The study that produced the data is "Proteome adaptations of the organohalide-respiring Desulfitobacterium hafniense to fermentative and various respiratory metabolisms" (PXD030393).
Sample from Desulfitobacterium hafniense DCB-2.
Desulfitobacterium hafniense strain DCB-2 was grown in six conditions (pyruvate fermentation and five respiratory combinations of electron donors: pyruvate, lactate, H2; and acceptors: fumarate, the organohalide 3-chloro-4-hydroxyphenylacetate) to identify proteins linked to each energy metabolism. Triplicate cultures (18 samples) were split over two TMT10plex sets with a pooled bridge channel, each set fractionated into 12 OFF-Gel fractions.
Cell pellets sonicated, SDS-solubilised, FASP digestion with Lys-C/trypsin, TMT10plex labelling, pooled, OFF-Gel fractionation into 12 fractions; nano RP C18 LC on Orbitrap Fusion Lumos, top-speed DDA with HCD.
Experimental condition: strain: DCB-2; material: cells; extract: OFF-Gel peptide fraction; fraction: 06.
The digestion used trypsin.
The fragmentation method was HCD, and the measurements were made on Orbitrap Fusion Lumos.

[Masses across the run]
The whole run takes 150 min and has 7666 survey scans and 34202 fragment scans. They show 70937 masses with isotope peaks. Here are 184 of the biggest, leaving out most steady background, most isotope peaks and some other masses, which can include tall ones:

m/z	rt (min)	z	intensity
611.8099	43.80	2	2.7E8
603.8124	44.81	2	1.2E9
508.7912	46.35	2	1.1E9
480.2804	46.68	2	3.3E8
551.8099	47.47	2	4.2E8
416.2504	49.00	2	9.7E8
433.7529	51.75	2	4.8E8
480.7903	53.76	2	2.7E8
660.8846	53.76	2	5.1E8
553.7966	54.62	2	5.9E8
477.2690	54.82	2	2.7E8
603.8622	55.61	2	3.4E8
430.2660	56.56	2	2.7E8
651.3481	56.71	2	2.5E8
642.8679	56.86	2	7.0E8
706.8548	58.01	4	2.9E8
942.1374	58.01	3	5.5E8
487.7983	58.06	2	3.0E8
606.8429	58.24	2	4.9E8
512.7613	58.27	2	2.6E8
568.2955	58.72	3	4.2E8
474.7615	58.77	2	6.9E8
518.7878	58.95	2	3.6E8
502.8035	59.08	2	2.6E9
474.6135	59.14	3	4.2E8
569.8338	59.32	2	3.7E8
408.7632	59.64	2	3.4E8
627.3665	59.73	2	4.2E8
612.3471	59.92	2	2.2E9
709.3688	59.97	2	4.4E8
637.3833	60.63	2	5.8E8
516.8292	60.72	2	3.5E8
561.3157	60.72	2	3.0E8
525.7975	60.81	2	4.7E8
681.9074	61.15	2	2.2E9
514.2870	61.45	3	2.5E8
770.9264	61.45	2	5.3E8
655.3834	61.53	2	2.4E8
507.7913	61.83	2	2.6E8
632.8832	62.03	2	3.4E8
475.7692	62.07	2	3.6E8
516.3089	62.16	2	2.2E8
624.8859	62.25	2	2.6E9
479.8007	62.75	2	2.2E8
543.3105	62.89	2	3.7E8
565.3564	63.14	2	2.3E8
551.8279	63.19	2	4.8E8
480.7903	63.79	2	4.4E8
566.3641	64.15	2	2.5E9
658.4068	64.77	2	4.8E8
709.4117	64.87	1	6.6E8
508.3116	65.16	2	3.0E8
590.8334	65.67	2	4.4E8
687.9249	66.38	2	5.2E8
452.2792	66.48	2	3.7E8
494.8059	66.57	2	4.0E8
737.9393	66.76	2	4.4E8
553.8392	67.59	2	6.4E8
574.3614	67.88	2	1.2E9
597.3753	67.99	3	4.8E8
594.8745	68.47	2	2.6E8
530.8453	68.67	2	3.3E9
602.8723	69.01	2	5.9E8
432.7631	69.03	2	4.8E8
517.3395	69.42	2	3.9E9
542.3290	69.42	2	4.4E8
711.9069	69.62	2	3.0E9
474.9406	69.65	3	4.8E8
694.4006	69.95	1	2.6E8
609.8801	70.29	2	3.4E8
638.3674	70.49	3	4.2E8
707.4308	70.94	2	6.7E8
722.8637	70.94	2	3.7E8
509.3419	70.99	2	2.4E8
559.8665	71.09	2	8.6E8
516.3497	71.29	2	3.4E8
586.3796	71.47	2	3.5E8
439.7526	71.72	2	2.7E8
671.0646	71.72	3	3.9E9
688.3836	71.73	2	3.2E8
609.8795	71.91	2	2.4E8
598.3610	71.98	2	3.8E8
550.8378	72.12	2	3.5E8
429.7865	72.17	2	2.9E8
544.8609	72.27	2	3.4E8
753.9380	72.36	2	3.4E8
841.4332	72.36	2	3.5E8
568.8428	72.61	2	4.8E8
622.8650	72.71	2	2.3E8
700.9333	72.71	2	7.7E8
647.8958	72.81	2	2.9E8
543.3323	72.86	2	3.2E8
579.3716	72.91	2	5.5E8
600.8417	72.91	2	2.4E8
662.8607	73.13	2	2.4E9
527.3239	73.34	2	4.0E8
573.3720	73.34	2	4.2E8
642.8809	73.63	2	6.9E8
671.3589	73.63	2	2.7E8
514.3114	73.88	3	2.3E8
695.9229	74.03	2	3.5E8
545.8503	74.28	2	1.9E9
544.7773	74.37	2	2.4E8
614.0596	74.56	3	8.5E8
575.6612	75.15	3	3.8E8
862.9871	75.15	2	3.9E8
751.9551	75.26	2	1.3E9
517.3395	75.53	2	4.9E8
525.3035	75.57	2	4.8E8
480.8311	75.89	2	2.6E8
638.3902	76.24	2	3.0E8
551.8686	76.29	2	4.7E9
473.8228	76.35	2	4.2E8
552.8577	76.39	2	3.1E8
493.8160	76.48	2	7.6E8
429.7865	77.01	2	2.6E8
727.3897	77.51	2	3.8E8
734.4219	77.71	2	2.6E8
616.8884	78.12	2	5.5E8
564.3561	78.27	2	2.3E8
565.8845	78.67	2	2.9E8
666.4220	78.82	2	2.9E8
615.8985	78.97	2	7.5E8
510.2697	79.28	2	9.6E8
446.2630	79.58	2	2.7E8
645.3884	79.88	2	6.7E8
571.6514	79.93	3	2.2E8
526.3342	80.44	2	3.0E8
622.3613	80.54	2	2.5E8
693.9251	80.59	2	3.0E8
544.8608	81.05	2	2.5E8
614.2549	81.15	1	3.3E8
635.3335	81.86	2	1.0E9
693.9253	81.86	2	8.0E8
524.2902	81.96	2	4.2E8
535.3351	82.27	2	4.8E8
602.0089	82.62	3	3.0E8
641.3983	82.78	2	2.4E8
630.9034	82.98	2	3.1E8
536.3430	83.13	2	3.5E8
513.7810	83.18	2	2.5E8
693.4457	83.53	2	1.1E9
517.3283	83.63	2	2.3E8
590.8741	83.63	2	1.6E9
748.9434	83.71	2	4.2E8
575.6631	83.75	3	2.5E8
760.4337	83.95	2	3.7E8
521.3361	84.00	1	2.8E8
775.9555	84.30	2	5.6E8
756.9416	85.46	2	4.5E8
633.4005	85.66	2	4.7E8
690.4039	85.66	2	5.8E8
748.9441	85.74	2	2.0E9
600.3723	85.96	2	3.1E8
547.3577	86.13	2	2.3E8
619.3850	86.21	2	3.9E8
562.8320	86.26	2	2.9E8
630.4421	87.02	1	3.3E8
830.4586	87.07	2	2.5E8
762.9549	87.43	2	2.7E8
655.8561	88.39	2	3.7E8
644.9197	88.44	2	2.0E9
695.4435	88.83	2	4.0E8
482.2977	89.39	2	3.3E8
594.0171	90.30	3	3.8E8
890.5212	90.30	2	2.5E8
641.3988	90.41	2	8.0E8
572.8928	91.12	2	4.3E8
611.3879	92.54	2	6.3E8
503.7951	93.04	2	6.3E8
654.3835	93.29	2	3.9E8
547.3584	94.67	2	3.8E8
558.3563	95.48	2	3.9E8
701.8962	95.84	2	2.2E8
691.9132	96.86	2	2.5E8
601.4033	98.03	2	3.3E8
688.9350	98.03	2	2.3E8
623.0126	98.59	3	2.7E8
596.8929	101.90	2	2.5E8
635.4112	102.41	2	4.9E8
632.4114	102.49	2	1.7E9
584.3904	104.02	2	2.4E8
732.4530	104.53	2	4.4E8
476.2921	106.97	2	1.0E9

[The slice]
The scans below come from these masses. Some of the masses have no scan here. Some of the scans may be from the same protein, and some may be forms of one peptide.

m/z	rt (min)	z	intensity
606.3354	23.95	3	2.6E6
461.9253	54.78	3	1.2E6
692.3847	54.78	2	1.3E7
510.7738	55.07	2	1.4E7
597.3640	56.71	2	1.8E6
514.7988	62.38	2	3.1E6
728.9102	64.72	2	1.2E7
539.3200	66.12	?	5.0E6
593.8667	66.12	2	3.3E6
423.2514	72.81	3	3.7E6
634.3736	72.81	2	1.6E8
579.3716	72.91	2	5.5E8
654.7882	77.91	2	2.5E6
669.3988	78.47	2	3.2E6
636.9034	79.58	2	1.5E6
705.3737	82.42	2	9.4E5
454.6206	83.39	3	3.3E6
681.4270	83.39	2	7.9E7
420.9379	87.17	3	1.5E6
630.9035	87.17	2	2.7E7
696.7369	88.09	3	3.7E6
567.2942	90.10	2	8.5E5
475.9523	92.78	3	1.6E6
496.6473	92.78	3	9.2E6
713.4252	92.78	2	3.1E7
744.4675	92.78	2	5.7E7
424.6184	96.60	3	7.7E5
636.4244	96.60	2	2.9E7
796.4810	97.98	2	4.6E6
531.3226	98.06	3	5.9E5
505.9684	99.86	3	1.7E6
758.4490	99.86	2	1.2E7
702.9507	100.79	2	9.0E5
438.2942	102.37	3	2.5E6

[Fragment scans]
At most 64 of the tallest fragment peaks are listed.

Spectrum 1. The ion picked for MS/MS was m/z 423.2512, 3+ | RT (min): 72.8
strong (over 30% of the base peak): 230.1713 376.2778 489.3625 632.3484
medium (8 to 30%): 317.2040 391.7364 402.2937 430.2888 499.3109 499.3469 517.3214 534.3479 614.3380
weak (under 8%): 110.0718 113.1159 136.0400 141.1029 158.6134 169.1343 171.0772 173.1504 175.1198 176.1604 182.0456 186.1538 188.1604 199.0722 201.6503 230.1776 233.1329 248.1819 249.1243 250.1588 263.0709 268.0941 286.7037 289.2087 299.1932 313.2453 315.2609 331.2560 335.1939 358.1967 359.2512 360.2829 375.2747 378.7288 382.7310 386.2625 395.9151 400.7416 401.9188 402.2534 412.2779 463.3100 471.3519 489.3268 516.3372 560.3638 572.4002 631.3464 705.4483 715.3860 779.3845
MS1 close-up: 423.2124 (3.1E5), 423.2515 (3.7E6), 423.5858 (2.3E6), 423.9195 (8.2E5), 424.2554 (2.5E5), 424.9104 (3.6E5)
Match: [+229.1629]-SLSDM[+15.9949]LK[+229.1629]
Match confidence: very high
Interpreted peaks:
| m/z | ion |
|---|---|
| 632.3484 | b4 |
| 376.2778 | y1 |
| 489.3625 | y2 |
| 230.1713 | intact tag |
| 317.2040 | b1 |
| 430.2888 | b2 |
| 517.3214 | b3 |
| 499.3109 | b3-H2O |
| 402.2937 | a2 |
| 614.3380 | b4-H2O |
| 471.3519 | y2-H2O |
| 289.2087 | a1 |
| 715.3860 | b5-CH4SO |
| 489.3268 | a3 |
| 779.3845 | b5 |
| 402.2534 | parent-CH4SO³⁺ 13C |
| 401.9188 | parent-CH4SO³⁺ |
| 359.2512 | y1-NH3 |
| 263.0709 | int DM[+15.9949] |
| 572.4002 | y3-CH4SO |
| 412.2779 | b2-H2O |

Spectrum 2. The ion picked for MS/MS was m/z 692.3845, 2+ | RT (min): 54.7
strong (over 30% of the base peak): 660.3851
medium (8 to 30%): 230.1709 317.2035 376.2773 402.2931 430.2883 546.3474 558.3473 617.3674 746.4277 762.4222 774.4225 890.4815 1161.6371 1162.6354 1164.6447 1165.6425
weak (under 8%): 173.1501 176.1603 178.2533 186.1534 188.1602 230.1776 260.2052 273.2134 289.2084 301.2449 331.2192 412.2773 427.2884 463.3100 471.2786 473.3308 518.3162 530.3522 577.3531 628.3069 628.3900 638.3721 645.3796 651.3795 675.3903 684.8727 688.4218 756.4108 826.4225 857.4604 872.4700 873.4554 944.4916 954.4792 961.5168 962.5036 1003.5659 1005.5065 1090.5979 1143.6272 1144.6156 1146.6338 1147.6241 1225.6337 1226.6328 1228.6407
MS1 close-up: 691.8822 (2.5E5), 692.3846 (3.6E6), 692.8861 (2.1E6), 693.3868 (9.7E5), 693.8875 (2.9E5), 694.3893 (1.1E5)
Match: [+229.1629]-SIQSEM[+15.9949]SK[+229.1629]
Match confidence: very high
Interpreted peaks:
| m/z | ion |
|---|---|
| 660.3851 | parent-CH4SO²⁺ |
| 230.1709 | intact tag |
| 317.2035 | b1 |
| 430.2883 | b2 |
| 558.3473 | b3 |
| 762.4222 | y5-CH4SO |
| 890.4815 | y6-CH4SO |
| 746.4277 | a5 |
| 774.4225 | b5 |
| 376.2773 | y1 |
| 402.2931 | a2 |
| 546.3474 | y3-CH4SO |
| 645.3796 | b4 |
| 463.3100 | y2 |
| 289.2084 | a1 |
| 1003.5659 | y7-CH4SO |
| 675.3903 | y4-CH4SO |
| 530.3522 | a3 |
| 857.4604 | b6-CH4SO |
| 944.4916 | b7-CH4SO |
| 412.2773 | b2-H2O |
| 826.4225 | y5 |
| 756.4108 | b5-H2O |
| 954.4792 | y6 |

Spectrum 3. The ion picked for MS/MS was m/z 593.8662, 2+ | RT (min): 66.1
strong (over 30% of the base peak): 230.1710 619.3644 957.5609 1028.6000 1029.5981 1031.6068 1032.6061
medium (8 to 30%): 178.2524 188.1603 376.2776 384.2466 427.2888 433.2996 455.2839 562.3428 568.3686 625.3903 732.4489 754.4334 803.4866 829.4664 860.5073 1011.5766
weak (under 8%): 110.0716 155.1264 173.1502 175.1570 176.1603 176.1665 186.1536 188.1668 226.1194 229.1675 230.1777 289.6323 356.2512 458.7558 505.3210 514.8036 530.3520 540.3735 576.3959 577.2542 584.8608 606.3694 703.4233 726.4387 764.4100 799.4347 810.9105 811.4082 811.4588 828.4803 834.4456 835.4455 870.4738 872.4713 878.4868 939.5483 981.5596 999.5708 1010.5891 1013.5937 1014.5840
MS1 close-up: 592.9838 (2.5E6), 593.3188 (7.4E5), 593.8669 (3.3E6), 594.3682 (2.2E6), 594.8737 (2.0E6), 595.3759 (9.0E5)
Match: [+229.1629]-PGALGEGK[+229.1629]
Match confidence: very high
Interpreted peaks:
| m/z | ion |
|---|---|
| 230.1710 | intact tag |
| 619.3644 | y4 |
| 455.2839 | b3 |
| 433.2996 | y2 |
| 732.4489 | y5 |
| 427.2888 | a3 |
| 754.4334 | b6 |
| 568.3686 | b4 |
| 376.2776 | y1 |
| 384.2466 | b2 |
| 860.5073 | y7 |
| 803.4866 | y6 |
| 625.3903 | b5 |
| 562.3428 | y3 |
| 540.3735 | a4 |
| 726.4387 | a6 |
| 811.4588 | b7 |
| 356.2512 | a2 |
| 584.8608 | parent-H2O²⁺ |

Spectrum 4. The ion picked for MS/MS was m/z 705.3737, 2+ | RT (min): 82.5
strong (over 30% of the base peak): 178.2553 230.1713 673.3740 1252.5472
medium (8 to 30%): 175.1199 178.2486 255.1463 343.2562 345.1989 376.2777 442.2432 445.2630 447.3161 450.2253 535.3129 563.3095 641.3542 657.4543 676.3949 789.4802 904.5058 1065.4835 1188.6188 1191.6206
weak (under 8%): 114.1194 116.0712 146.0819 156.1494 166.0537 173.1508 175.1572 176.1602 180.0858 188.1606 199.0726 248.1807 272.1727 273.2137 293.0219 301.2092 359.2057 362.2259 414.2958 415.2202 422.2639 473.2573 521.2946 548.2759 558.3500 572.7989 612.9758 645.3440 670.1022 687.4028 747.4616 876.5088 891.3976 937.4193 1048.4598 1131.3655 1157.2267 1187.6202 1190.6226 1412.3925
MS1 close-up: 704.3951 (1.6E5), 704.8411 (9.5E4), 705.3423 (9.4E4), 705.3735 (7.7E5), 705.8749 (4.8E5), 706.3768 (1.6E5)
Match: [+229.1629]-M[+31.9898]GLLLDM[+15.9949]SPR
Match confidence: high
Interpreted peaks:
| m/z | ion |
|---|---|
| 230.1713 | intact tag |
| 673.3740 | parent-CH4SO²⁺ |
| 904.5058 | b6 |
| 442.2432 | y4-CH4SO |
| 255.1463 | y2-NH3 |
| 676.3949 | b4 |
| 563.3095 | b3 |
| 789.4802 | b5 |
| 175.1199 | y1 |
| 450.2253 | b2 |
| 535.3129 | a3 |
| 272.1727 | y2 |
| 415.2202 | y7-H2O²⁺ |
| 876.5088 | a6 |
| 359.2057 | y3 |

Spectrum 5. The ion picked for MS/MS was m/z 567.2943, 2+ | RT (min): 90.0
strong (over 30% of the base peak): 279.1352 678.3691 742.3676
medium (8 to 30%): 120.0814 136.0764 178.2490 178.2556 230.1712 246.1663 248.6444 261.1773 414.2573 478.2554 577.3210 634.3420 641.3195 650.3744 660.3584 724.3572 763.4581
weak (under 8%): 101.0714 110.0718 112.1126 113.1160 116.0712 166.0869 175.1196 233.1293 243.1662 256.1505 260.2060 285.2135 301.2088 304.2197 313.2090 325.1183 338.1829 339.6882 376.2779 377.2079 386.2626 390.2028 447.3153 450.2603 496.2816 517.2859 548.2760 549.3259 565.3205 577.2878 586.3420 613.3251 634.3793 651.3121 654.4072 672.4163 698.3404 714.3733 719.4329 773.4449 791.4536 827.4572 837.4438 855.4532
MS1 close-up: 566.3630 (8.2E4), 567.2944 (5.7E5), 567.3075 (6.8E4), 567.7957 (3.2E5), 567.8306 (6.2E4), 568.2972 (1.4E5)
Match: [+229.1629]-M[+15.9949]TYTIPY
Match confidence: high
Interpreted peaks:
| m/z | ion |
|---|---|
| 279.1352 | y2 |
| 678.3691 | b4-CH4SO |
| 742.3676 | b4 |
| 230.1712 | intact tag |
| 577.3210 | b3-CH4SO |
| 641.3195 | b3 |
| 478.2554 | b2 |
| 724.3572 | b4-H2O |
| 136.0764 | immonium Y |
| 414.2573 | b2-CH4SO |
| 377.2079 | b1 |
| 791.4536 | b5-CH4SO |
| 613.3251 | a3 |
| 827.4572 | a5 |
| 714.3733 | a4 |
| 855.4532 | b5 |
| 837.4438 | b5-H2O |
| 450.2603 | a2 |

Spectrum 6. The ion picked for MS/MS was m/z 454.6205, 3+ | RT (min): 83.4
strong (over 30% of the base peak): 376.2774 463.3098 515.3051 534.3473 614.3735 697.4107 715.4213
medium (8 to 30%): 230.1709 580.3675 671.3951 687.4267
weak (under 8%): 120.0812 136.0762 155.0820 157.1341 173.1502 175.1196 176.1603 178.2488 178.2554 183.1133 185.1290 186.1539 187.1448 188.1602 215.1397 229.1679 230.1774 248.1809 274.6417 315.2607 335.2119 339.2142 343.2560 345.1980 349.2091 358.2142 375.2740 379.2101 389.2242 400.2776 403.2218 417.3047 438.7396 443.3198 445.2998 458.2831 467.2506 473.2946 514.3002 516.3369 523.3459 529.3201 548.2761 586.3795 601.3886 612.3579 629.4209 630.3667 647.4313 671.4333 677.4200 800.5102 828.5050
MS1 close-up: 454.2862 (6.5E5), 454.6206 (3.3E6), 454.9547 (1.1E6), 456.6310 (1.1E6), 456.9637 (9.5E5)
Match: [+229.1629]-IGDVTIASK[+229.1629]
Match confidence: very high
Interpreted peaks:
| m/z | ion |
|---|---|
| 515.3051 | b3 |
| 534.3473 | y3 |
| 463.3098 | y2 |
| 697.4107 | b5-H2O |
| 715.4213 | b5 |
| 614.3735 | b4 |
| 376.2774 | y1 |
| 230.1709 | intact tag |
| 687.4267 | a5 |
| 187.1448 | int TI-CO |
| 647.4313 | y4 |
| 516.3369 | y3-H2O |
| 343.2560 | b1 |
| 400.2776 | b2 |
| 586.3795 | a4 |
| 315.2607 | a1 |
| 157.1341 | int IA-CO |
| 828.5050 | b6 |
| 185.1290 | int IA |
| 215.1397 | int TI |
| 445.2998 | y2-H2O |
| 800.5102 | a6 |
| 629.4209 | y4-H2O |

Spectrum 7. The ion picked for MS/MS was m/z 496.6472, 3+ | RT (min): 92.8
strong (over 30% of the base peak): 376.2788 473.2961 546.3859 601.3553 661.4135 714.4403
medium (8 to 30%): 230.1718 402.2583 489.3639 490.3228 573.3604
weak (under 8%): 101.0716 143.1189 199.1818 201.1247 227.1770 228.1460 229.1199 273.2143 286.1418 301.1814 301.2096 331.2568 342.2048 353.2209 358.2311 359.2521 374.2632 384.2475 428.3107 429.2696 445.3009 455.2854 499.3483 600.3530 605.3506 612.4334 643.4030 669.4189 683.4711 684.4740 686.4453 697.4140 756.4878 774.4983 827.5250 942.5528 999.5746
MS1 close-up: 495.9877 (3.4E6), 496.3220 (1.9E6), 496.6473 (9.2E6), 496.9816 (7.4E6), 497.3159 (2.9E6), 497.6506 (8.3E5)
Match: [+229.1629]-ATAQLLDGIK[+229.1629]
Match confidence: very high
Interpreted peaks:
| m/z | ion |
|---|---|
| 601.3553 | b4 |
| 376.2788 | y1 |
| 661.4135 | y4 |
| 546.3859 | y3 |
| 473.2961 | b3 |
| 714.4403 | b5 |
| 573.3604 | a4 |
| 230.1718 | intact tag |
| 402.2583 | b2 |
| 489.3639 | y2 |
| 686.4453 | a5 |
| 774.4983 | y5 |
| 301.2096 | b1 |
| 445.3009 | a3 |
| 643.4030 | y4-H2O |
| 384.2475 | b2-H2O |
| 101.0716 | immonium Q |
| 697.4140 | b5-NH3 |
| 199.1818 | int LL-CO |
| 229.1199 | int LD |
| 999.5746 | b8 |
| 942.5528 | b7 |
| 455.2854 | b3-H2O |
| 756.4878 | y5-H2O |
| 286.1418 | int LDG |
| 273.2143 | a1 |
| 374.2632 | a2 |
| 201.1247 | int LD-CO |
| 827.5250 | b6 |
| 227.1770 | int LL |
| 359.2521 | y1-NH3 |
| 342.2048 | int LLD |
Probably co-isolated: [+229.1629]-VVAIAVVDNK[+229.1629] [z=3] - b2 428.3107, y2 490.3228, b3 499.3483, y3 605.3506, b4 612.4334, b5 683.4711

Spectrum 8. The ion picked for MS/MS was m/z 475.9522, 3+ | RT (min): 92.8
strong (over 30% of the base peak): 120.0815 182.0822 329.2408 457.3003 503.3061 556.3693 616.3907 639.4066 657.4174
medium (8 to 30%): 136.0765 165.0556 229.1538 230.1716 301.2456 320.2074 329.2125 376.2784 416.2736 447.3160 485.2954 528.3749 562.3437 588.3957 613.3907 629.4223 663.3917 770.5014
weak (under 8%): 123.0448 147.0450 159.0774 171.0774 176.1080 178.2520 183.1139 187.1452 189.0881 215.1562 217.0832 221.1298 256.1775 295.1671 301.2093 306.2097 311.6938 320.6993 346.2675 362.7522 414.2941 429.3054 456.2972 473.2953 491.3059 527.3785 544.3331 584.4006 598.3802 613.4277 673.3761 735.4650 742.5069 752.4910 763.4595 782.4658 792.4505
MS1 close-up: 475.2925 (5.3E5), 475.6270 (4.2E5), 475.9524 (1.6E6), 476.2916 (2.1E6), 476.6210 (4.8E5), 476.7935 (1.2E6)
Match: [+229.1629]-VSSLFTDAK[+229.1629]
Match confidence: very high
Interpreted peaks:
| m/z | ion |
|---|---|
| 120.0815 | immonium F |
| 503.3061 | b3 |
| 329.2408 | b1 |
| 616.3907 | b4 |
| 447.3160 | y2 |
| 230.1716 | intact tag |
| 376.2784 | y1 |
| 562.3437 | y3 |
| 588.3957 | a4 |
| 301.2456 | a1 |
| 485.2954 | b3-H2O |
| 663.3917 | y4 |
| 416.2736 | b2 |
| 598.3802 | b4-H2O |
| 763.4595 | b5 |
| 429.3054 | y2-H2O |
| 735.4650 | a5 |
| 792.4505 | y5-H2O |
| 544.3331 | y3-H2O |

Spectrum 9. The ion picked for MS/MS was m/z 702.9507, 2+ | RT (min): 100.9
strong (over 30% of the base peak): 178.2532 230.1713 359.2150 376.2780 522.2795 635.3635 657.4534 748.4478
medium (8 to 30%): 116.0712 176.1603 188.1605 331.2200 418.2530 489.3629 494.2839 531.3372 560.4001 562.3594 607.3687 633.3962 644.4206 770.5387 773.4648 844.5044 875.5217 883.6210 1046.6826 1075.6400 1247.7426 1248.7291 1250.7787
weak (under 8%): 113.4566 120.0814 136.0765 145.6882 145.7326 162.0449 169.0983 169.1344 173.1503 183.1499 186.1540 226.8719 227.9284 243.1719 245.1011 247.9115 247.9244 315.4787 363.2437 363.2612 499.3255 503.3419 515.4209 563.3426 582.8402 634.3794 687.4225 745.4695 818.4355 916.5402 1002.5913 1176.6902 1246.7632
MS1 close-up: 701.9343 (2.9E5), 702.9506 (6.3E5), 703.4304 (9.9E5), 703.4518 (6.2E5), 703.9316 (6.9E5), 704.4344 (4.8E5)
Match: [+229.1629]-EYILPALK[+229.1629]
Match confidence: very high
Interpreted peaks:
| m/z | ion |
|---|---|
| 657.4534 | y4 |
| 230.1713 | intact tag |
| 635.3635 | b3 |
| 748.4478 | b4 |
| 522.2795 | b2 |
| 376.2780 | y1 |
| 359.2150 | b1 |
| 331.2200 | a1 |
| 494.2839 | a2 |
| 770.5387 | y5 |
| 489.3629 | y2 |
| 607.3687 | a3 |
| 560.4001 | y3 |
| 883.6210 | y6 |
| 1046.6826 | y7 |
| 136.0765 | immonium Y |
| 916.5402 | b6 |
| 169.0983 | int PA |
Probably co-isolated: [+229.1629]-TSLLEAWK[+229.1629] [z=2] - b2 418.2530, b3 531.3372, y2 562.3594, y3 633.3962, b4 644.4206, b5 773.4648, b6 844.5044, y5 875.5217, y7 1075.6400

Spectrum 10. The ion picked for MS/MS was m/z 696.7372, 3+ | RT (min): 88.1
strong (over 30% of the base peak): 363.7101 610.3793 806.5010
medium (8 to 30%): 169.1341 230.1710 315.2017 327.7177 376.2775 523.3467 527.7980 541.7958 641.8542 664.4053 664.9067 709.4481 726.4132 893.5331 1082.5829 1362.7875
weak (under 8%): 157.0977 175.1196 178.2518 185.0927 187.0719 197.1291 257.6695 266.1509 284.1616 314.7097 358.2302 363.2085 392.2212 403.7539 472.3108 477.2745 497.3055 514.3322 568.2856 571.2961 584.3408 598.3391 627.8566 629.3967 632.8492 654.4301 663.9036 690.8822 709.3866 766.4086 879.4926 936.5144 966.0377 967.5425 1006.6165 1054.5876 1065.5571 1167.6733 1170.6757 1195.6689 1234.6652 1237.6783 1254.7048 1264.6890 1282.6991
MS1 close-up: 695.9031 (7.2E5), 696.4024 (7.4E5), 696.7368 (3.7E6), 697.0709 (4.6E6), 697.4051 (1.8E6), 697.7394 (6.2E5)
Match: [+229.1629]-QRPN[+0.9840]GIGEISPVSFK[+229.1629]
Match confidence: very high
Interpreted peaks:
| m/z | ion |
|---|---|
| 363.7101 | b4²⁺ |
| 610.3793 | y3 |
| 806.5010 | y5 |
| 541.7958 | b8²⁺ |
| 230.1710 | intact tag |
| 726.4132 | b4 |
| 376.2775 | y1 |
| 523.3467 | y2 |
| 893.5331 | y6 |
| 1082.5829 | b8 |
| 709.4481 | y4 |
| 169.1341 | int PV-CO |
| 1362.7875 | y11 |
| 641.8542 | b10²⁺ |
| 497.3055 | b2-NH3 |
| 1054.5876 | a8 |
| 1254.7048 | a10 |
| 709.3866 | b4-NH3 |
| 598.3391 | b9²⁺ |
| 1065.5571 | b8-NH3 |
| 197.1291 | int PV |
| 632.8492 | b10-H2O²⁺ |
| 1282.6991 | b10 |
| 257.6695 | b2²⁺ |
| 766.4086 | b5-NH3 |
| 514.3322 | b2 |
| 284.1616 | int SPV |
| 1167.6733 | a9 |
| 185.0927 | int SP |
| 1264.6890 | b10-H2O |
| 1006.6165 | y7 |
| 358.2302 | b1 |
| 157.0977 | int SP-CO |
| 392.2212 | b5²⁺ |
| 403.7539 | y5²⁺ |
| 936.5144 | b7-NH3 |
| 477.2745 | b7²⁺ |
| 1195.6689 | b9 |
| 879.4926 | b6-NH3 |
| 266.1509 | int SPV-H2O |
| 187.0719 | int GE |

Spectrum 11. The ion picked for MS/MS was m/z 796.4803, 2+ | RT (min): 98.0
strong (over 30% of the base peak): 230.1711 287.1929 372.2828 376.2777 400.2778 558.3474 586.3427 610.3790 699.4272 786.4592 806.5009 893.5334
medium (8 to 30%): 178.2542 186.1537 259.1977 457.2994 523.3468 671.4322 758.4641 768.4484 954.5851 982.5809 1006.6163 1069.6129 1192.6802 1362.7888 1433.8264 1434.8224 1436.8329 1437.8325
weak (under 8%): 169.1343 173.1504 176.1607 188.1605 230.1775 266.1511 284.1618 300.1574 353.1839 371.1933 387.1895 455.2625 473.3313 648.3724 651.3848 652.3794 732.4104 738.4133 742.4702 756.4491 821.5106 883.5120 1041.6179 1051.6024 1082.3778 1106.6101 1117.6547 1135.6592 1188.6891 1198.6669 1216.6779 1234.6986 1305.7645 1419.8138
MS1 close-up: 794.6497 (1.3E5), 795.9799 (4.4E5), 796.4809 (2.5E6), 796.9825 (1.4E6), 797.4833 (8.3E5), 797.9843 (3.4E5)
Compared with scan 10, the neutral mass is about 496.24 Da lighter. Shared peaks include that scan's y1, y2, y3, y5, y6 and y7. Moved by the same mass: that scan's b8 to 586.3427 (b4 here), b9 to 699.4272 (b5 here), b10 to 786.4592 (b6 here).
Match: [+229.1629]-GIGEISPVSFK[+229.1629]
Match confidence: very high
Interpreted peaks:
| m/z | ion |
|---|---|
| 586.3427 | b4 |
| 230.1711 | intact tag |
| 806.5009 | y5 |
| 610.3790 | y3 |
| 786.4592 | b6 |
| 699.4272 | b5 |
| 287.1929 | b1 |
| 376.2777 | y1 |
| 558.3474 | a4 |
| 372.2828 | a2 |
| 893.5334 | y6 |
| 400.2778 | b2 |
| 523.3468 | y2 |
| 457.2994 | b3 |
| 671.4322 | a5 |
| 982.5809 | b8 |
| 1192.6802 | y9 |
| 768.4484 | b6-H2O |
| 1006.6163 | y7 |
| 259.1977 | a1 |
| 954.5851 | a8 |
| 758.4641 | a6 |
| 1069.6129 | b9 |
| 284.1618 | int SPV |
| 883.5120 | b7 |
| 1188.6891 | a10 |
| 266.1511 | int SPV-H2O |
| 1051.6024 | b9-H2O |
| 387.1895 | int GEIS |
| 1305.7645 | y10 |
| 300.1574 | int IGE |
| 1041.6179 | a9 |
| 1198.6669 | b10-H2O |
| 1135.6592 | y8 |
| 1117.6547 | y8-H2O |
| 371.1933 | int SPVS |
| 1216.6779 | b10 |

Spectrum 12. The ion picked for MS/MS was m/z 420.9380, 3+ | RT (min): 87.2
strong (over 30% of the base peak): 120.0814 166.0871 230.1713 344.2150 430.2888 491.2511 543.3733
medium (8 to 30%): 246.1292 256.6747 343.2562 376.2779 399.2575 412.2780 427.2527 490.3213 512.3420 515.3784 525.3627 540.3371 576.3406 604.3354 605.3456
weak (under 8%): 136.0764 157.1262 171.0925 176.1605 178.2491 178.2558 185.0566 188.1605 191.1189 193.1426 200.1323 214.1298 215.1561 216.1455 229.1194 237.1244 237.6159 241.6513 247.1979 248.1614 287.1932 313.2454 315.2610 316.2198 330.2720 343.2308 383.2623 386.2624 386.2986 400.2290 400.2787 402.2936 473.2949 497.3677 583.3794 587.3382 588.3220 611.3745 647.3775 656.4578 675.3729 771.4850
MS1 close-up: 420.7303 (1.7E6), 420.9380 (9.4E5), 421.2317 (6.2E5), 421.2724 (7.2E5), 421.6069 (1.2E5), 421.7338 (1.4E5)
Match: [+229.1629]-ISLIDNK[+229.1629]
Match confidence: very high
Interpreted peaks:
| m/z | ion |
|---|---|
| 430.2888 | b2 |
| 543.3733 | b3 |
| 230.1713 | intact tag |
| 605.3456 | y3 |
| 515.3784 | a3 |
| 490.3213 | y2 |
| 343.2562 | b1 |
| 376.2779 | y1 |
| 412.2780 | b2-H2O |
| 525.3627 | b3-H2O |
| 315.2610 | a1 |
| 473.2949 | y2-NH3 |
| 402.2936 | a2 |
| 588.3220 | y3-NH3 |
| 587.3382 | y3-H2O |
| 771.4850 | b5 |
| 656.4578 | b4 |

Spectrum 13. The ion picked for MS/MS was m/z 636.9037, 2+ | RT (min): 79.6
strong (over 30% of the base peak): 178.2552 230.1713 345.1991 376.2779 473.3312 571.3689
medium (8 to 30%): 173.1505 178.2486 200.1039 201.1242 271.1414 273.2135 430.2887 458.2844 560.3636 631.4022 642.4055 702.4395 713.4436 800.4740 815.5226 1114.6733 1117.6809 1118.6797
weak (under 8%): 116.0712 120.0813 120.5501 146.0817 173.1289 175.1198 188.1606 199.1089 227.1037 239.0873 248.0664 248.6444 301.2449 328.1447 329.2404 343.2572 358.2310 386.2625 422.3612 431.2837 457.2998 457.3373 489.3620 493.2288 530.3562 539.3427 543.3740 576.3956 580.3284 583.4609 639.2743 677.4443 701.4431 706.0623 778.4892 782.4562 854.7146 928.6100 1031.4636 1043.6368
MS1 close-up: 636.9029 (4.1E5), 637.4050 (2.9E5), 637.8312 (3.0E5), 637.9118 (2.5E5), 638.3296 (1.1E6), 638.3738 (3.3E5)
Match: [+229.1629]-DILAASPK[+229.1629]
Match confidence: very high
Interpreted peaks:
| m/z | ion |
|---|---|
| 230.1713 | intact tag |
| 345.1991 | b1 |
| 473.3312 | y2 |
| 376.2779 | y1 |
| 571.3689 | b3 |
| 458.2844 | b2 |
| 713.4436 | b5 |
| 642.4055 | b4 |
| 430.2887 | a2 |
| 631.4022 | y4 |
| 560.3636 | y3 |
| 800.4740 | b6 |
| 702.4395 | y5 |
| 815.5226 | y6 |
| 928.6100 | y7 |
| 543.3740 | a3 |

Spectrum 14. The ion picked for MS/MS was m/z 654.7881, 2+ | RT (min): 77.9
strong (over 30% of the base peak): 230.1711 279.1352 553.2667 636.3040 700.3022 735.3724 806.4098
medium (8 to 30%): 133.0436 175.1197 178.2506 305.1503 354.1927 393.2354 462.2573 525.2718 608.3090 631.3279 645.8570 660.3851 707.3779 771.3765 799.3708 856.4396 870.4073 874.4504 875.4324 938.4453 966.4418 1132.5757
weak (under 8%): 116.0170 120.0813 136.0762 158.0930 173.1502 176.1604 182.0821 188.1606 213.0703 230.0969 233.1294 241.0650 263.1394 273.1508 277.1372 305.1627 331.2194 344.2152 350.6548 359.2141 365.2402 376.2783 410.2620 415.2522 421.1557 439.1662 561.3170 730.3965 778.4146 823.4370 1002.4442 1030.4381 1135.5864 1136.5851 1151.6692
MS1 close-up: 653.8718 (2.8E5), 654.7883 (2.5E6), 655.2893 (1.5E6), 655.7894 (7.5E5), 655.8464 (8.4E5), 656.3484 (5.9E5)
Match: [+229.1629]-YC[+57.0215]M[+15.9949]VAC[+57.0215]PY
Match confidence: very high
Interpreted peaks:
| m/z | ion |
|---|---|
| 279.1352 | y2 |
| 553.2667 | b2 |
| 700.3022 | b3 |
| 230.1711 | intact tag |
| 636.3040 | b3-CH4SO |
| 735.3724 | b4-CH4SO |
| 806.4098 | b5-CH4SO |
| 799.3708 | b4 |
| 870.4073 | b5 |
| 393.2354 | b1 |
| 133.0436 | immonium C(cam) |
| 771.3765 | a4 |
| 525.2718 | a2 |
| 966.4418 | b6-CH4SO |
| 421.1557 | y3-H2O |
| 439.1662 | y3 |
| 1002.4442 | a6 |
| 365.2402 | a1 |
| 1030.4381 | b6 |
| 182.0821 | y1 |
| 136.0762 | immonium Y |

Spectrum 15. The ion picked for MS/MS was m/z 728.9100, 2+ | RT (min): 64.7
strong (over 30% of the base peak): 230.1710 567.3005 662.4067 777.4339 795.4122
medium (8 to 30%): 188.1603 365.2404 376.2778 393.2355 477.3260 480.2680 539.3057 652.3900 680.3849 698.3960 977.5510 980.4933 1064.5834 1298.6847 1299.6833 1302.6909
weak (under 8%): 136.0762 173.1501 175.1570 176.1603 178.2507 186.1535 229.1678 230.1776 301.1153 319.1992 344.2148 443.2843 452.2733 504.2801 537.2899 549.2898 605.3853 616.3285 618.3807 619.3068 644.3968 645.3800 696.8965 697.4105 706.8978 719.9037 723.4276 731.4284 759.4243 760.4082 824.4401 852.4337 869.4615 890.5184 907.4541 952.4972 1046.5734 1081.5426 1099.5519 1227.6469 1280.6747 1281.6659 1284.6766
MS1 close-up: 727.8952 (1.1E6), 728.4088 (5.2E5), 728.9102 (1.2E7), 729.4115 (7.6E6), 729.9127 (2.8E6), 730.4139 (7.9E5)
Match: [+229.1629]-YSSLN[+0.9840]GQTK[+229.1629]
Match confidence: very high
Interpreted peaks:
| m/z | ion |
|---|---|
| 230.1710 | intact tag |
| 662.4067 | y4 |
| 795.4122 | b5 |
| 777.4339 | y5 |
| 567.3005 | b3 |
| 393.2355 | b1 |
| 376.2778 | y1 |
| 365.2404 | a1 |
| 477.3260 | y2 |
| 1064.5834 | y8 |
| 680.3849 | b4 |
| 480.2680 | b2 |
| 539.3057 | a3 |
| 652.3900 | a4 |
| 980.4933 | b7 |
| 977.5510 | y7 |
| 890.5184 | y6 |
| 549.2898 | b3-H2O |
| 852.4337 | b6 |
| 452.2733 | a2 |
| 605.3853 | y3 |
| 760.4082 | y5-NH3 |
| 719.9037 | parent-H2O²⁺ |
| 1081.5426 | b8 |
| 952.4972 | a7 |
| 645.3800 | y4-NH3 |
| 759.4243 | y5-H2O |
| 1046.5734 | y8-H2O |
| 136.0762 | immonium Y |
| 824.4401 | a6 |
| 644.3968 | y4-H2O |
| 301.1153 | int N[+0.9840]GQ |

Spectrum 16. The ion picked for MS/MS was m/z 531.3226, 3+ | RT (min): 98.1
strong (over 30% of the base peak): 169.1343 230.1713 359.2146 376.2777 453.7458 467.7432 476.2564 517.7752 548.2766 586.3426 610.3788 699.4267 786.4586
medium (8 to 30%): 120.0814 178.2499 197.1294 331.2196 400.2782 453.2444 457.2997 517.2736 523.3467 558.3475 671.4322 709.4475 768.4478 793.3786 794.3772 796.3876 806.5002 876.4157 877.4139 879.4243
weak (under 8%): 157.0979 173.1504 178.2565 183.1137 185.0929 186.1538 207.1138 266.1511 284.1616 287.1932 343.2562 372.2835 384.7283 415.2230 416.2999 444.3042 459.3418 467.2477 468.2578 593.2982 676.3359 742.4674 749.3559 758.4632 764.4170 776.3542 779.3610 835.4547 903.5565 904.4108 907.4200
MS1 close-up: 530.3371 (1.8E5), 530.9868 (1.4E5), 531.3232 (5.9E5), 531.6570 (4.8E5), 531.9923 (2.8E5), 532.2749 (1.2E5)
The same neutral mass as scan 11, in a different charge state and at about the same time. The peaks in common include that scan's b3, b4, b5, b6, y1, y2, y3 and y5.
Match: [+229.1629]-GIGEISPVSFK[+229.1629]
Match confidence: very high
Interpreted peaks:
| m/z | ion |
|---|---|
| 610.3788 | y3 |
| 586.3426 | b4 |
| 230.1713 | intact tag |
| 376.2777 | y1 |
| 786.4586 | b6 |
| 699.4267 | b5 |
| 768.4478 | b6-H2O |
| 523.3467 | y2 |
| 709.4475 | y4 |
| 558.3475 | a4 |
| 806.5002 | y5 |
| 457.2997 | b3 |
| 400.2782 | b2 |
| 671.4322 | a5 |
| 120.0814 | immonium F |
| 758.4632 | a6 |
| 287.1932 | b1 |
| 372.2835 | a2 |
| 284.1616 | int SPV |
| 266.1511 | int SPV-H2O |

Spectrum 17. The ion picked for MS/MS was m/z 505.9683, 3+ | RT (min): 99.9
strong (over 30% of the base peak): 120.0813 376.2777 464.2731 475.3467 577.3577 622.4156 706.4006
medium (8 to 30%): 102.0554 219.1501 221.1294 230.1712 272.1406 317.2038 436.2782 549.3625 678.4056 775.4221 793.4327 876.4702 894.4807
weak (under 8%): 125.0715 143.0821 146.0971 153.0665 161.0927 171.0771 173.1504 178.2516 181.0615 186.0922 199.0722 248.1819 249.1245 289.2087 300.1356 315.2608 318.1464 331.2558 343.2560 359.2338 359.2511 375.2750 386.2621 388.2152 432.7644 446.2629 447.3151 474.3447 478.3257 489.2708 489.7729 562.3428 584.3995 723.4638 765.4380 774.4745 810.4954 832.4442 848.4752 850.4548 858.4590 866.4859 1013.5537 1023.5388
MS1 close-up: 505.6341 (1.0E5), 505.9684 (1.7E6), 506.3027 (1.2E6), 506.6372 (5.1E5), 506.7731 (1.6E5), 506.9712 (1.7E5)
Match: [+229.1629]-SFLESTFVK[+229.1629]
Match confidence: very high
Interpreted peaks:
| m/z | ion |
|---|---|
| 376.2777 | y1 |
| 475.3467 | y2 |
| 464.2731 | b2 |
| 577.3577 | b3 |
| 120.0813 | immonium F |
| 706.4006 | b4 |
| 622.4156 | y3 |
| 775.4221 | b5-H2O |
| 876.4702 | b6-H2O |
| 230.1712 | intact tag |
| 793.4327 | b5 |
| 317.2038 | b1 |
| 549.3625 | a3 |
| 894.4807 | b6 |
| 436.2782 | a2 |
| 221.1294 | int TF-CO |
| 102.0554 | immonium E |
| 678.4056 | a4 |
| 866.4859 | a6 |
| 723.4638 | y4 |
| 765.4380 | a5 |
| 446.2629 | b2-H2O |
| 810.4954 | y5 |
| 289.2087 | a1 |
| 249.1245 | int TF |
| 359.2511 | y1-NH3 |
| 1023.5388 | b7-H2O |

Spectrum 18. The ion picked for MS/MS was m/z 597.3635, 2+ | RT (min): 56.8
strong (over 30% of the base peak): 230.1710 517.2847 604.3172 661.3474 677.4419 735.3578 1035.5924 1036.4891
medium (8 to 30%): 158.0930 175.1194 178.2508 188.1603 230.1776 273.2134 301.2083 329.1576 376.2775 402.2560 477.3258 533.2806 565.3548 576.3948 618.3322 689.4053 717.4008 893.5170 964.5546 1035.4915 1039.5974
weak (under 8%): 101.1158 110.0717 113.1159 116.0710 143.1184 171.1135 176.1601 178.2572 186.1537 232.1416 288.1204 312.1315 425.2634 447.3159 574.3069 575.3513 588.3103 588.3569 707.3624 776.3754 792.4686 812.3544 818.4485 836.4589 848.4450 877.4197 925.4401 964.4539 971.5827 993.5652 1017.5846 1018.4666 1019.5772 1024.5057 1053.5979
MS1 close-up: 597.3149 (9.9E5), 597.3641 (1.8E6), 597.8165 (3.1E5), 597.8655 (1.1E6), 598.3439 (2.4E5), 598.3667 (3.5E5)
Match: [+229.1629]-ATDTVTK[+229.1629]
Match confidence: very high
Interpreted peaks:
| m/z | ion |
|---|---|
| 230.1710 | intact tag |
| 517.2847 | b3 |
| 677.4419 | y4 |
| 618.3322 | b4 |
| 376.2775 | y1 |
| 477.3258 | y2 |
| 301.2083 | b1 |
| 717.4008 | b5 |
| 273.2134 | a1 |
| 893.5170 | y6 |
| 689.4053 | a5 |
| 576.3948 | y3 |
| 402.2560 | b2 |
| 818.4485 | b6 |
| 588.3569 | parent-H2O²⁺ |
| 792.4686 | y5 |

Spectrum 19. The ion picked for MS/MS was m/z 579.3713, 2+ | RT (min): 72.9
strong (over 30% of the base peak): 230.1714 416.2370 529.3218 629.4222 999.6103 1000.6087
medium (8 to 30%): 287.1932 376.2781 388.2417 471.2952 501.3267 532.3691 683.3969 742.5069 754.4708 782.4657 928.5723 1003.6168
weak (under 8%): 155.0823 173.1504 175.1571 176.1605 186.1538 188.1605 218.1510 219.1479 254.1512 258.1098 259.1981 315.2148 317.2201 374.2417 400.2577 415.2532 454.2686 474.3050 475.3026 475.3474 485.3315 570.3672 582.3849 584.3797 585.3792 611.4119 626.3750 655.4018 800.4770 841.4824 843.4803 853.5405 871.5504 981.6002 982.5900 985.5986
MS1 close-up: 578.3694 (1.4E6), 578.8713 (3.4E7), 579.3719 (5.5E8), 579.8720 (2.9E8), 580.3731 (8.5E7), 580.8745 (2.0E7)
Match: [+229.1629]-GELPGVK[+229.1629]
Match confidence: very high
Interpreted peaks:
| m/z | ion |
|---|---|
| 629.4222 | y4 |
| 416.2370 | b2 |
| 529.3218 | b3 |
| 230.1714 | intact tag |
| 376.2781 | y1 |
| 388.2417 | a2 |
| 501.3267 | a3 |
| 683.3969 | b5 |
| 742.5069 | y5 |
| 754.4708 | a6 |
| 782.4657 | b6 |
| 532.3691 | y3 |
| 287.1932 | b1 |
| 475.3474 | y2 |
| 626.3750 | b4 |
| 259.1981 | a1 |
| 155.0823 | int PG |
| 871.5504 | y6 |
| 570.3672 | parent-H2O²⁺ |
| 254.1512 | int PGV |
| 315.2148 | y4²⁺ |
| 655.4018 | a5 |
| 611.4119 | y4-H2O |
| 853.5405 | y6-H2O |

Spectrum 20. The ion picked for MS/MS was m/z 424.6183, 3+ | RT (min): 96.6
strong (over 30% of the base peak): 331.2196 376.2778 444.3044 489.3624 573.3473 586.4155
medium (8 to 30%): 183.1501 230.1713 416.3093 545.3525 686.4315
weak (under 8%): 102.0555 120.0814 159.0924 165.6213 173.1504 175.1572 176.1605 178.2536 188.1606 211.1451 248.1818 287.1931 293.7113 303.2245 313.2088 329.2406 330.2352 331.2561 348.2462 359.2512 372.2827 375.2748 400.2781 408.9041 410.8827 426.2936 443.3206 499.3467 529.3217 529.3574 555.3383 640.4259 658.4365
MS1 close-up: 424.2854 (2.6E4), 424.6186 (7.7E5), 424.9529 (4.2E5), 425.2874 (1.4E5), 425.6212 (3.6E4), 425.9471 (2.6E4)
Match: [+229.1629]-TIELPIK[+229.1629]
Match confidence: high
Interpreted peaks:
| m/z | ion |
|---|---|
| 573.3473 | b3 |
| 376.2778 | y1 |
| 489.3624 | y2 |
| 444.3044 | b2 |
| 331.2196 | b1 |
| 586.4155 | y3 |
| 545.3525 | a3 |
| 230.1713 | intact tag |
| 183.1501 | int LP-CO |
| 686.4315 | b4 |
| 416.3093 | a2 |
| 303.2245 | a1 |
| 293.7113 | y3²⁺ |
| 102.0555 | immonium E |
| 658.4365 | a4 |
| 426.2936 | b2-H2O |
| 211.1451 | int LP |
| 359.2512 | y1-NH3 |
| 555.3383 | b3-H2O |

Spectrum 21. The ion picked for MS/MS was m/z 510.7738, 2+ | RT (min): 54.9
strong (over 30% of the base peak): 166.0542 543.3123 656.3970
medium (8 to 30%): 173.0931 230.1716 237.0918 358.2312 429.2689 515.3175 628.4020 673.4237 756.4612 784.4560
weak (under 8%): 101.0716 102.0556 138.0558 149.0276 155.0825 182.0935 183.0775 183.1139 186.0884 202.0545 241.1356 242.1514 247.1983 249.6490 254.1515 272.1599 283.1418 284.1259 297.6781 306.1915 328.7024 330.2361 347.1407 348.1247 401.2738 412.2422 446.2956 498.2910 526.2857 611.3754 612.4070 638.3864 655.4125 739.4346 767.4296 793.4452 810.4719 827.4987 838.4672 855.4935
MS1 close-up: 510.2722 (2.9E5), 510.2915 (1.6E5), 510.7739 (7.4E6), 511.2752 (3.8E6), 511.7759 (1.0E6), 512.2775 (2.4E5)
Match: [+229.1629]-QANLQAM[+15.9949]
Match confidence: very high
Interpreted peaks:
| m/z | ion |
|---|---|
| 543.3123 | b3 |
| 166.0542 | y1 |
| 656.3970 | b4 |
| 358.2312 | b1 |
| 237.0918 | y2 |
| 429.2689 | b2 |
| 784.4560 | b5 |
| 173.0931 | y2-CH4SO |
| 628.4020 | a4 |
| 515.3175 | a3 |
| 756.4612 | a5 |
| 230.1716 | intact tag |
| 330.2361 | a1 |
| 401.2738 | a2 |
| 101.0716 | immonium Q |
| 767.4296 | b5-NH3 |
| 855.4935 | b6 |
| 347.1407 | y3-H2O |
| 412.2422 | b2-NH3 |
| 242.1514 | int LQ |
| 348.1247 | y3-NH3 |
| 526.2857 | b3-NH3 |
| 186.0884 | int AN |
| 827.4987 | a6 |
| 838.4672 | b6-NH3 |
| 638.3864 | b4-H2O |
| 102.0556 | y1-CH4SO |

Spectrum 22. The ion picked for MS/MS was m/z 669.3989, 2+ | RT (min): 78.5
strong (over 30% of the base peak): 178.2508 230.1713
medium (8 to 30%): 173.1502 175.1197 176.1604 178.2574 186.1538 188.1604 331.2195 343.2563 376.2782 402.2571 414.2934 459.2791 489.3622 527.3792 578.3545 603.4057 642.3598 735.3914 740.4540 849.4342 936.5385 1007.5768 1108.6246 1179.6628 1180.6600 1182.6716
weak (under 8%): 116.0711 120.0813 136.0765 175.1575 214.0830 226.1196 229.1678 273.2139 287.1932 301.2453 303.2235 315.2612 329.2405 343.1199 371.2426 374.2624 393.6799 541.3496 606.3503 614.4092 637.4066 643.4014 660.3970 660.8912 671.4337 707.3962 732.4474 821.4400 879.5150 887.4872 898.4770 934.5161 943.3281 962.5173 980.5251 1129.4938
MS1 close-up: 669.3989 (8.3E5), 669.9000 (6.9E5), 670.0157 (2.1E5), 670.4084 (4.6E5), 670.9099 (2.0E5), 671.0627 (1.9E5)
Match: [+229.1629]-TAGFENLK[+229.1629]
Match confidence: very high
Interpreted peaks:
| m/z | ion |
|---|---|
| 230.1713 | intact tag |
| 376.2782 | y1 |
| 331.2195 | b1 |
| 735.3914 | b5 |
| 459.2791 | b3 |
| 489.3622 | y2 |
| 849.4342 | b6 |
| 603.4057 | y3 |
| 1007.5768 | y7 |
| 578.3545 | a4 |
| 402.2571 | b2 |
| 936.5385 | y6 |
| 962.5173 | b7 |
| 707.3962 | a5 |
| 303.2235 | a1 |
| 732.4474 | y4 |
| 660.8912 | parent-NH3²⁺ |
| 821.4400 | a6 |
| 606.3503 | b4 |
| 374.2624 | a2 |
| 879.5150 | y5 |
| 660.3970 | parent-H2O²⁺ |
| 120.0813 | immonium F |

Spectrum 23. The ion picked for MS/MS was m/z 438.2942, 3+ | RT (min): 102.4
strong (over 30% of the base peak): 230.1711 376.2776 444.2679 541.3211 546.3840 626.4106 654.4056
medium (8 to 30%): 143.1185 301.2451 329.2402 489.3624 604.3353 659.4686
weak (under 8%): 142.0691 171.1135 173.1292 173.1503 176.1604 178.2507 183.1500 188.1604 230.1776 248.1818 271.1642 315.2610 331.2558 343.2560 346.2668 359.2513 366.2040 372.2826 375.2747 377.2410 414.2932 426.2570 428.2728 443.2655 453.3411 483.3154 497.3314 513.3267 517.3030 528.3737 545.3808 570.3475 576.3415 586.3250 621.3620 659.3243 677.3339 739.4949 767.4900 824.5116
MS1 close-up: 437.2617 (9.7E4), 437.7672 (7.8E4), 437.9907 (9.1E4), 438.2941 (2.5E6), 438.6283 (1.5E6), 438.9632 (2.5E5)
Match: [+229.1629]-VDPLLGLK[+229.1629]
Match confidence: very high
Interpreted peaks:
| m/z | ion |
|---|---|
| 444.2679 | b2 |
| 546.3840 | y3 |
| 541.3211 | b3 |
| 376.2776 | y1 |
| 654.4056 | b4 |
| 626.4106 | a4 |
| 230.1711 | intact tag |
| 659.4686 | y4 |
| 489.3624 | y2 |
| 329.2402 | b1 |
| 301.2451 | a1 |
| 143.1185 | int LG-CO |
| 824.5116 | b6 |
| 171.1135 | int LG |
| 767.4900 | b5 |
| 739.4949 | a5 |
| 513.3267 | a3 |
| 359.2513 | y1-NH3 |
| 426.2570 | b2-H2O |
| 528.3737 | y3-H2O |

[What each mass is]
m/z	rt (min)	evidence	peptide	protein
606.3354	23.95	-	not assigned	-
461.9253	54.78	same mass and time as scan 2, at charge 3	[+229.1629]-SIQSEM[+15.9949]SK[+229.1629]	CRISPR-associated protein TM1801 (B8FSK8)
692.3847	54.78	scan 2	[+229.1629]-SIQSEM[+15.9949]SK[+229.1629]	CRISPR-associated protein TM1801 (B8FSK8)
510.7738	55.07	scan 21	[+229.1629]-QANLQAM[+15.9949]	rpoC
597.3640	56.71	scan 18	[+229.1629]-ATDTVTK[+229.1629]	rpoC
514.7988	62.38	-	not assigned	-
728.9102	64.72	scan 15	[+229.1629]-YSSLN[+0.9840]GQTK[+229.1629]	DegT/DnrJ/EryC1/StrS aminotransferase (B8FZM3)
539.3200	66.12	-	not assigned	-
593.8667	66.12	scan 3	[+229.1629]-PGALGEGK[+229.1629]	rpoC
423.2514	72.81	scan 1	[+229.1629]-SLSDM[+15.9949]LK[+229.1629]	rpoC
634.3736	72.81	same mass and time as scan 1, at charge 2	[+229.1629]-SLSDM[+15.9949]LK[+229.1629]	rpoC
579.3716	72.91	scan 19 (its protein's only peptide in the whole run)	[+229.1629]-GELPGVK[+229.1629]	rpsZ (rests on one peptide)
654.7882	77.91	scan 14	[+229.1629]-YC[+57.0215]M[+15.9949]VAC[+57.0215]PY	4Fe-4S ferredoxin iron-sulfur binding domain protein (B8FP37)
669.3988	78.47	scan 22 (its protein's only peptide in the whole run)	[+229.1629]-TAGFENLK[+229.1629]	serC (rests on one peptide)
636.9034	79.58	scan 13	[+229.1629]-DILAASPK[+229.1629]	Stage 0 sporulation protein A homolog (B8G148)
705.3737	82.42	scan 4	[+229.1629]-M[+31.9898]GLLLDM[+15.9949]SPR	rpoC
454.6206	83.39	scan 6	[+229.1629]-IGDVTIASK[+229.1629]	CRISPR-associated protein TM1801 (B8FSK8)
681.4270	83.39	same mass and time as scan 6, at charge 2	[+229.1629]-IGDVTIASK[+229.1629]	CRISPR-associated protein TM1801 (B8FSK8)
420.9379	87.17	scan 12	[+229.1629]-ISLIDNK[+229.1629]	O-antigen polymerase (B8FWI1)
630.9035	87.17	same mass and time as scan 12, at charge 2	[+229.1629]-ISLIDNK[+229.1629]	O-antigen polymerase (B8FWI1)
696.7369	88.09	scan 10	[+229.1629]-QRPN[+0.9840]GIGEISPVSFK[+229.1629]	CRISPR-associated protein TM1801 (B8FSK8)
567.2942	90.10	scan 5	[+229.1629]-M[+15.9949]TYTIPY	rpoC
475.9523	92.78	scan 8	[+229.1629]-VSSLFTDAK[+229.1629]	O-antigen polymerase (B8FWI1)
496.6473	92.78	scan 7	[+229.1629]-ATAQLLDGIK[+229.1629]	rpoC
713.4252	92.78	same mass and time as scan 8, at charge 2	[+229.1629]-VSSLFTDAK[+229.1629]	O-antigen polymerase (B8FWI1)
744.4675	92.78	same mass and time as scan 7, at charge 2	[+229.1629]-ATAQLLDGIK[+229.1629]	rpoC
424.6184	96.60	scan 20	[+229.1629]-TIELPIK[+229.1629]	rpoC
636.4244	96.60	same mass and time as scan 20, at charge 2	[+229.1629]-TIELPIK[+229.1629]	rpoC
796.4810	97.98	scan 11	[+229.1629]-GIGEISPVSFK[+229.1629]	CRISPR-associated protein TM1801 (B8FSK8)
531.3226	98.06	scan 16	[+229.1629]-GIGEISPVSFK[+229.1629]	CRISPR-associated protein TM1801 (B8FSK8)
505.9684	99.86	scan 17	[+229.1629]-SFLESTFVK[+229.1629]	CRISPR-associated protein TM1801 (B8FSK8)
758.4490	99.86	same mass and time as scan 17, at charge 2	[+229.1629]-SFLESTFVK[+229.1629]	CRISPR-associated protein TM1801 (B8FSK8)
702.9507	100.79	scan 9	[+229.1629]-EYILPALK[+229.1629]	Stage 0 sporulation protein A homolog (B8G148)
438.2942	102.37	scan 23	[+229.1629]-VDPLLGLK[+229.1629]	rpoC

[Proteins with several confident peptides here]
- Scans 1, 3, 4, 5, 7, 18, 20, 21 and 23: 9 peptides of DNA-directed RNA polymerase subunit beta' (rpoC, Q250N9). These scans cover residues 120-129, 321-327, 513-520, 536-542, 597-606, 670-676, 720-726, 960-966 and 1115-1122 of its 1161 residues.
- Scans 2, 6, 10, 11, 16 and 17: 5 peptides of CRISPR-associated protein TM1801 (Dhaf_2185, B8FSK8). These scans cover residues 33-47, 88-95, 104-112 and 258-266 of its 294 residues.
- Scans 8 and 12: 2 peptides of O-antigen polymerase (Dhaf_4478, B8FWI1). These scans cover residues 316-324 and 432-438 of its 608 residues.
- Scans 9 and 13: 2 peptides of Stage 0 sporulation protein A homolog (Dhaf_1205, B8G148). These scans cover residues 70-77 and 90-97 of its 212 residues.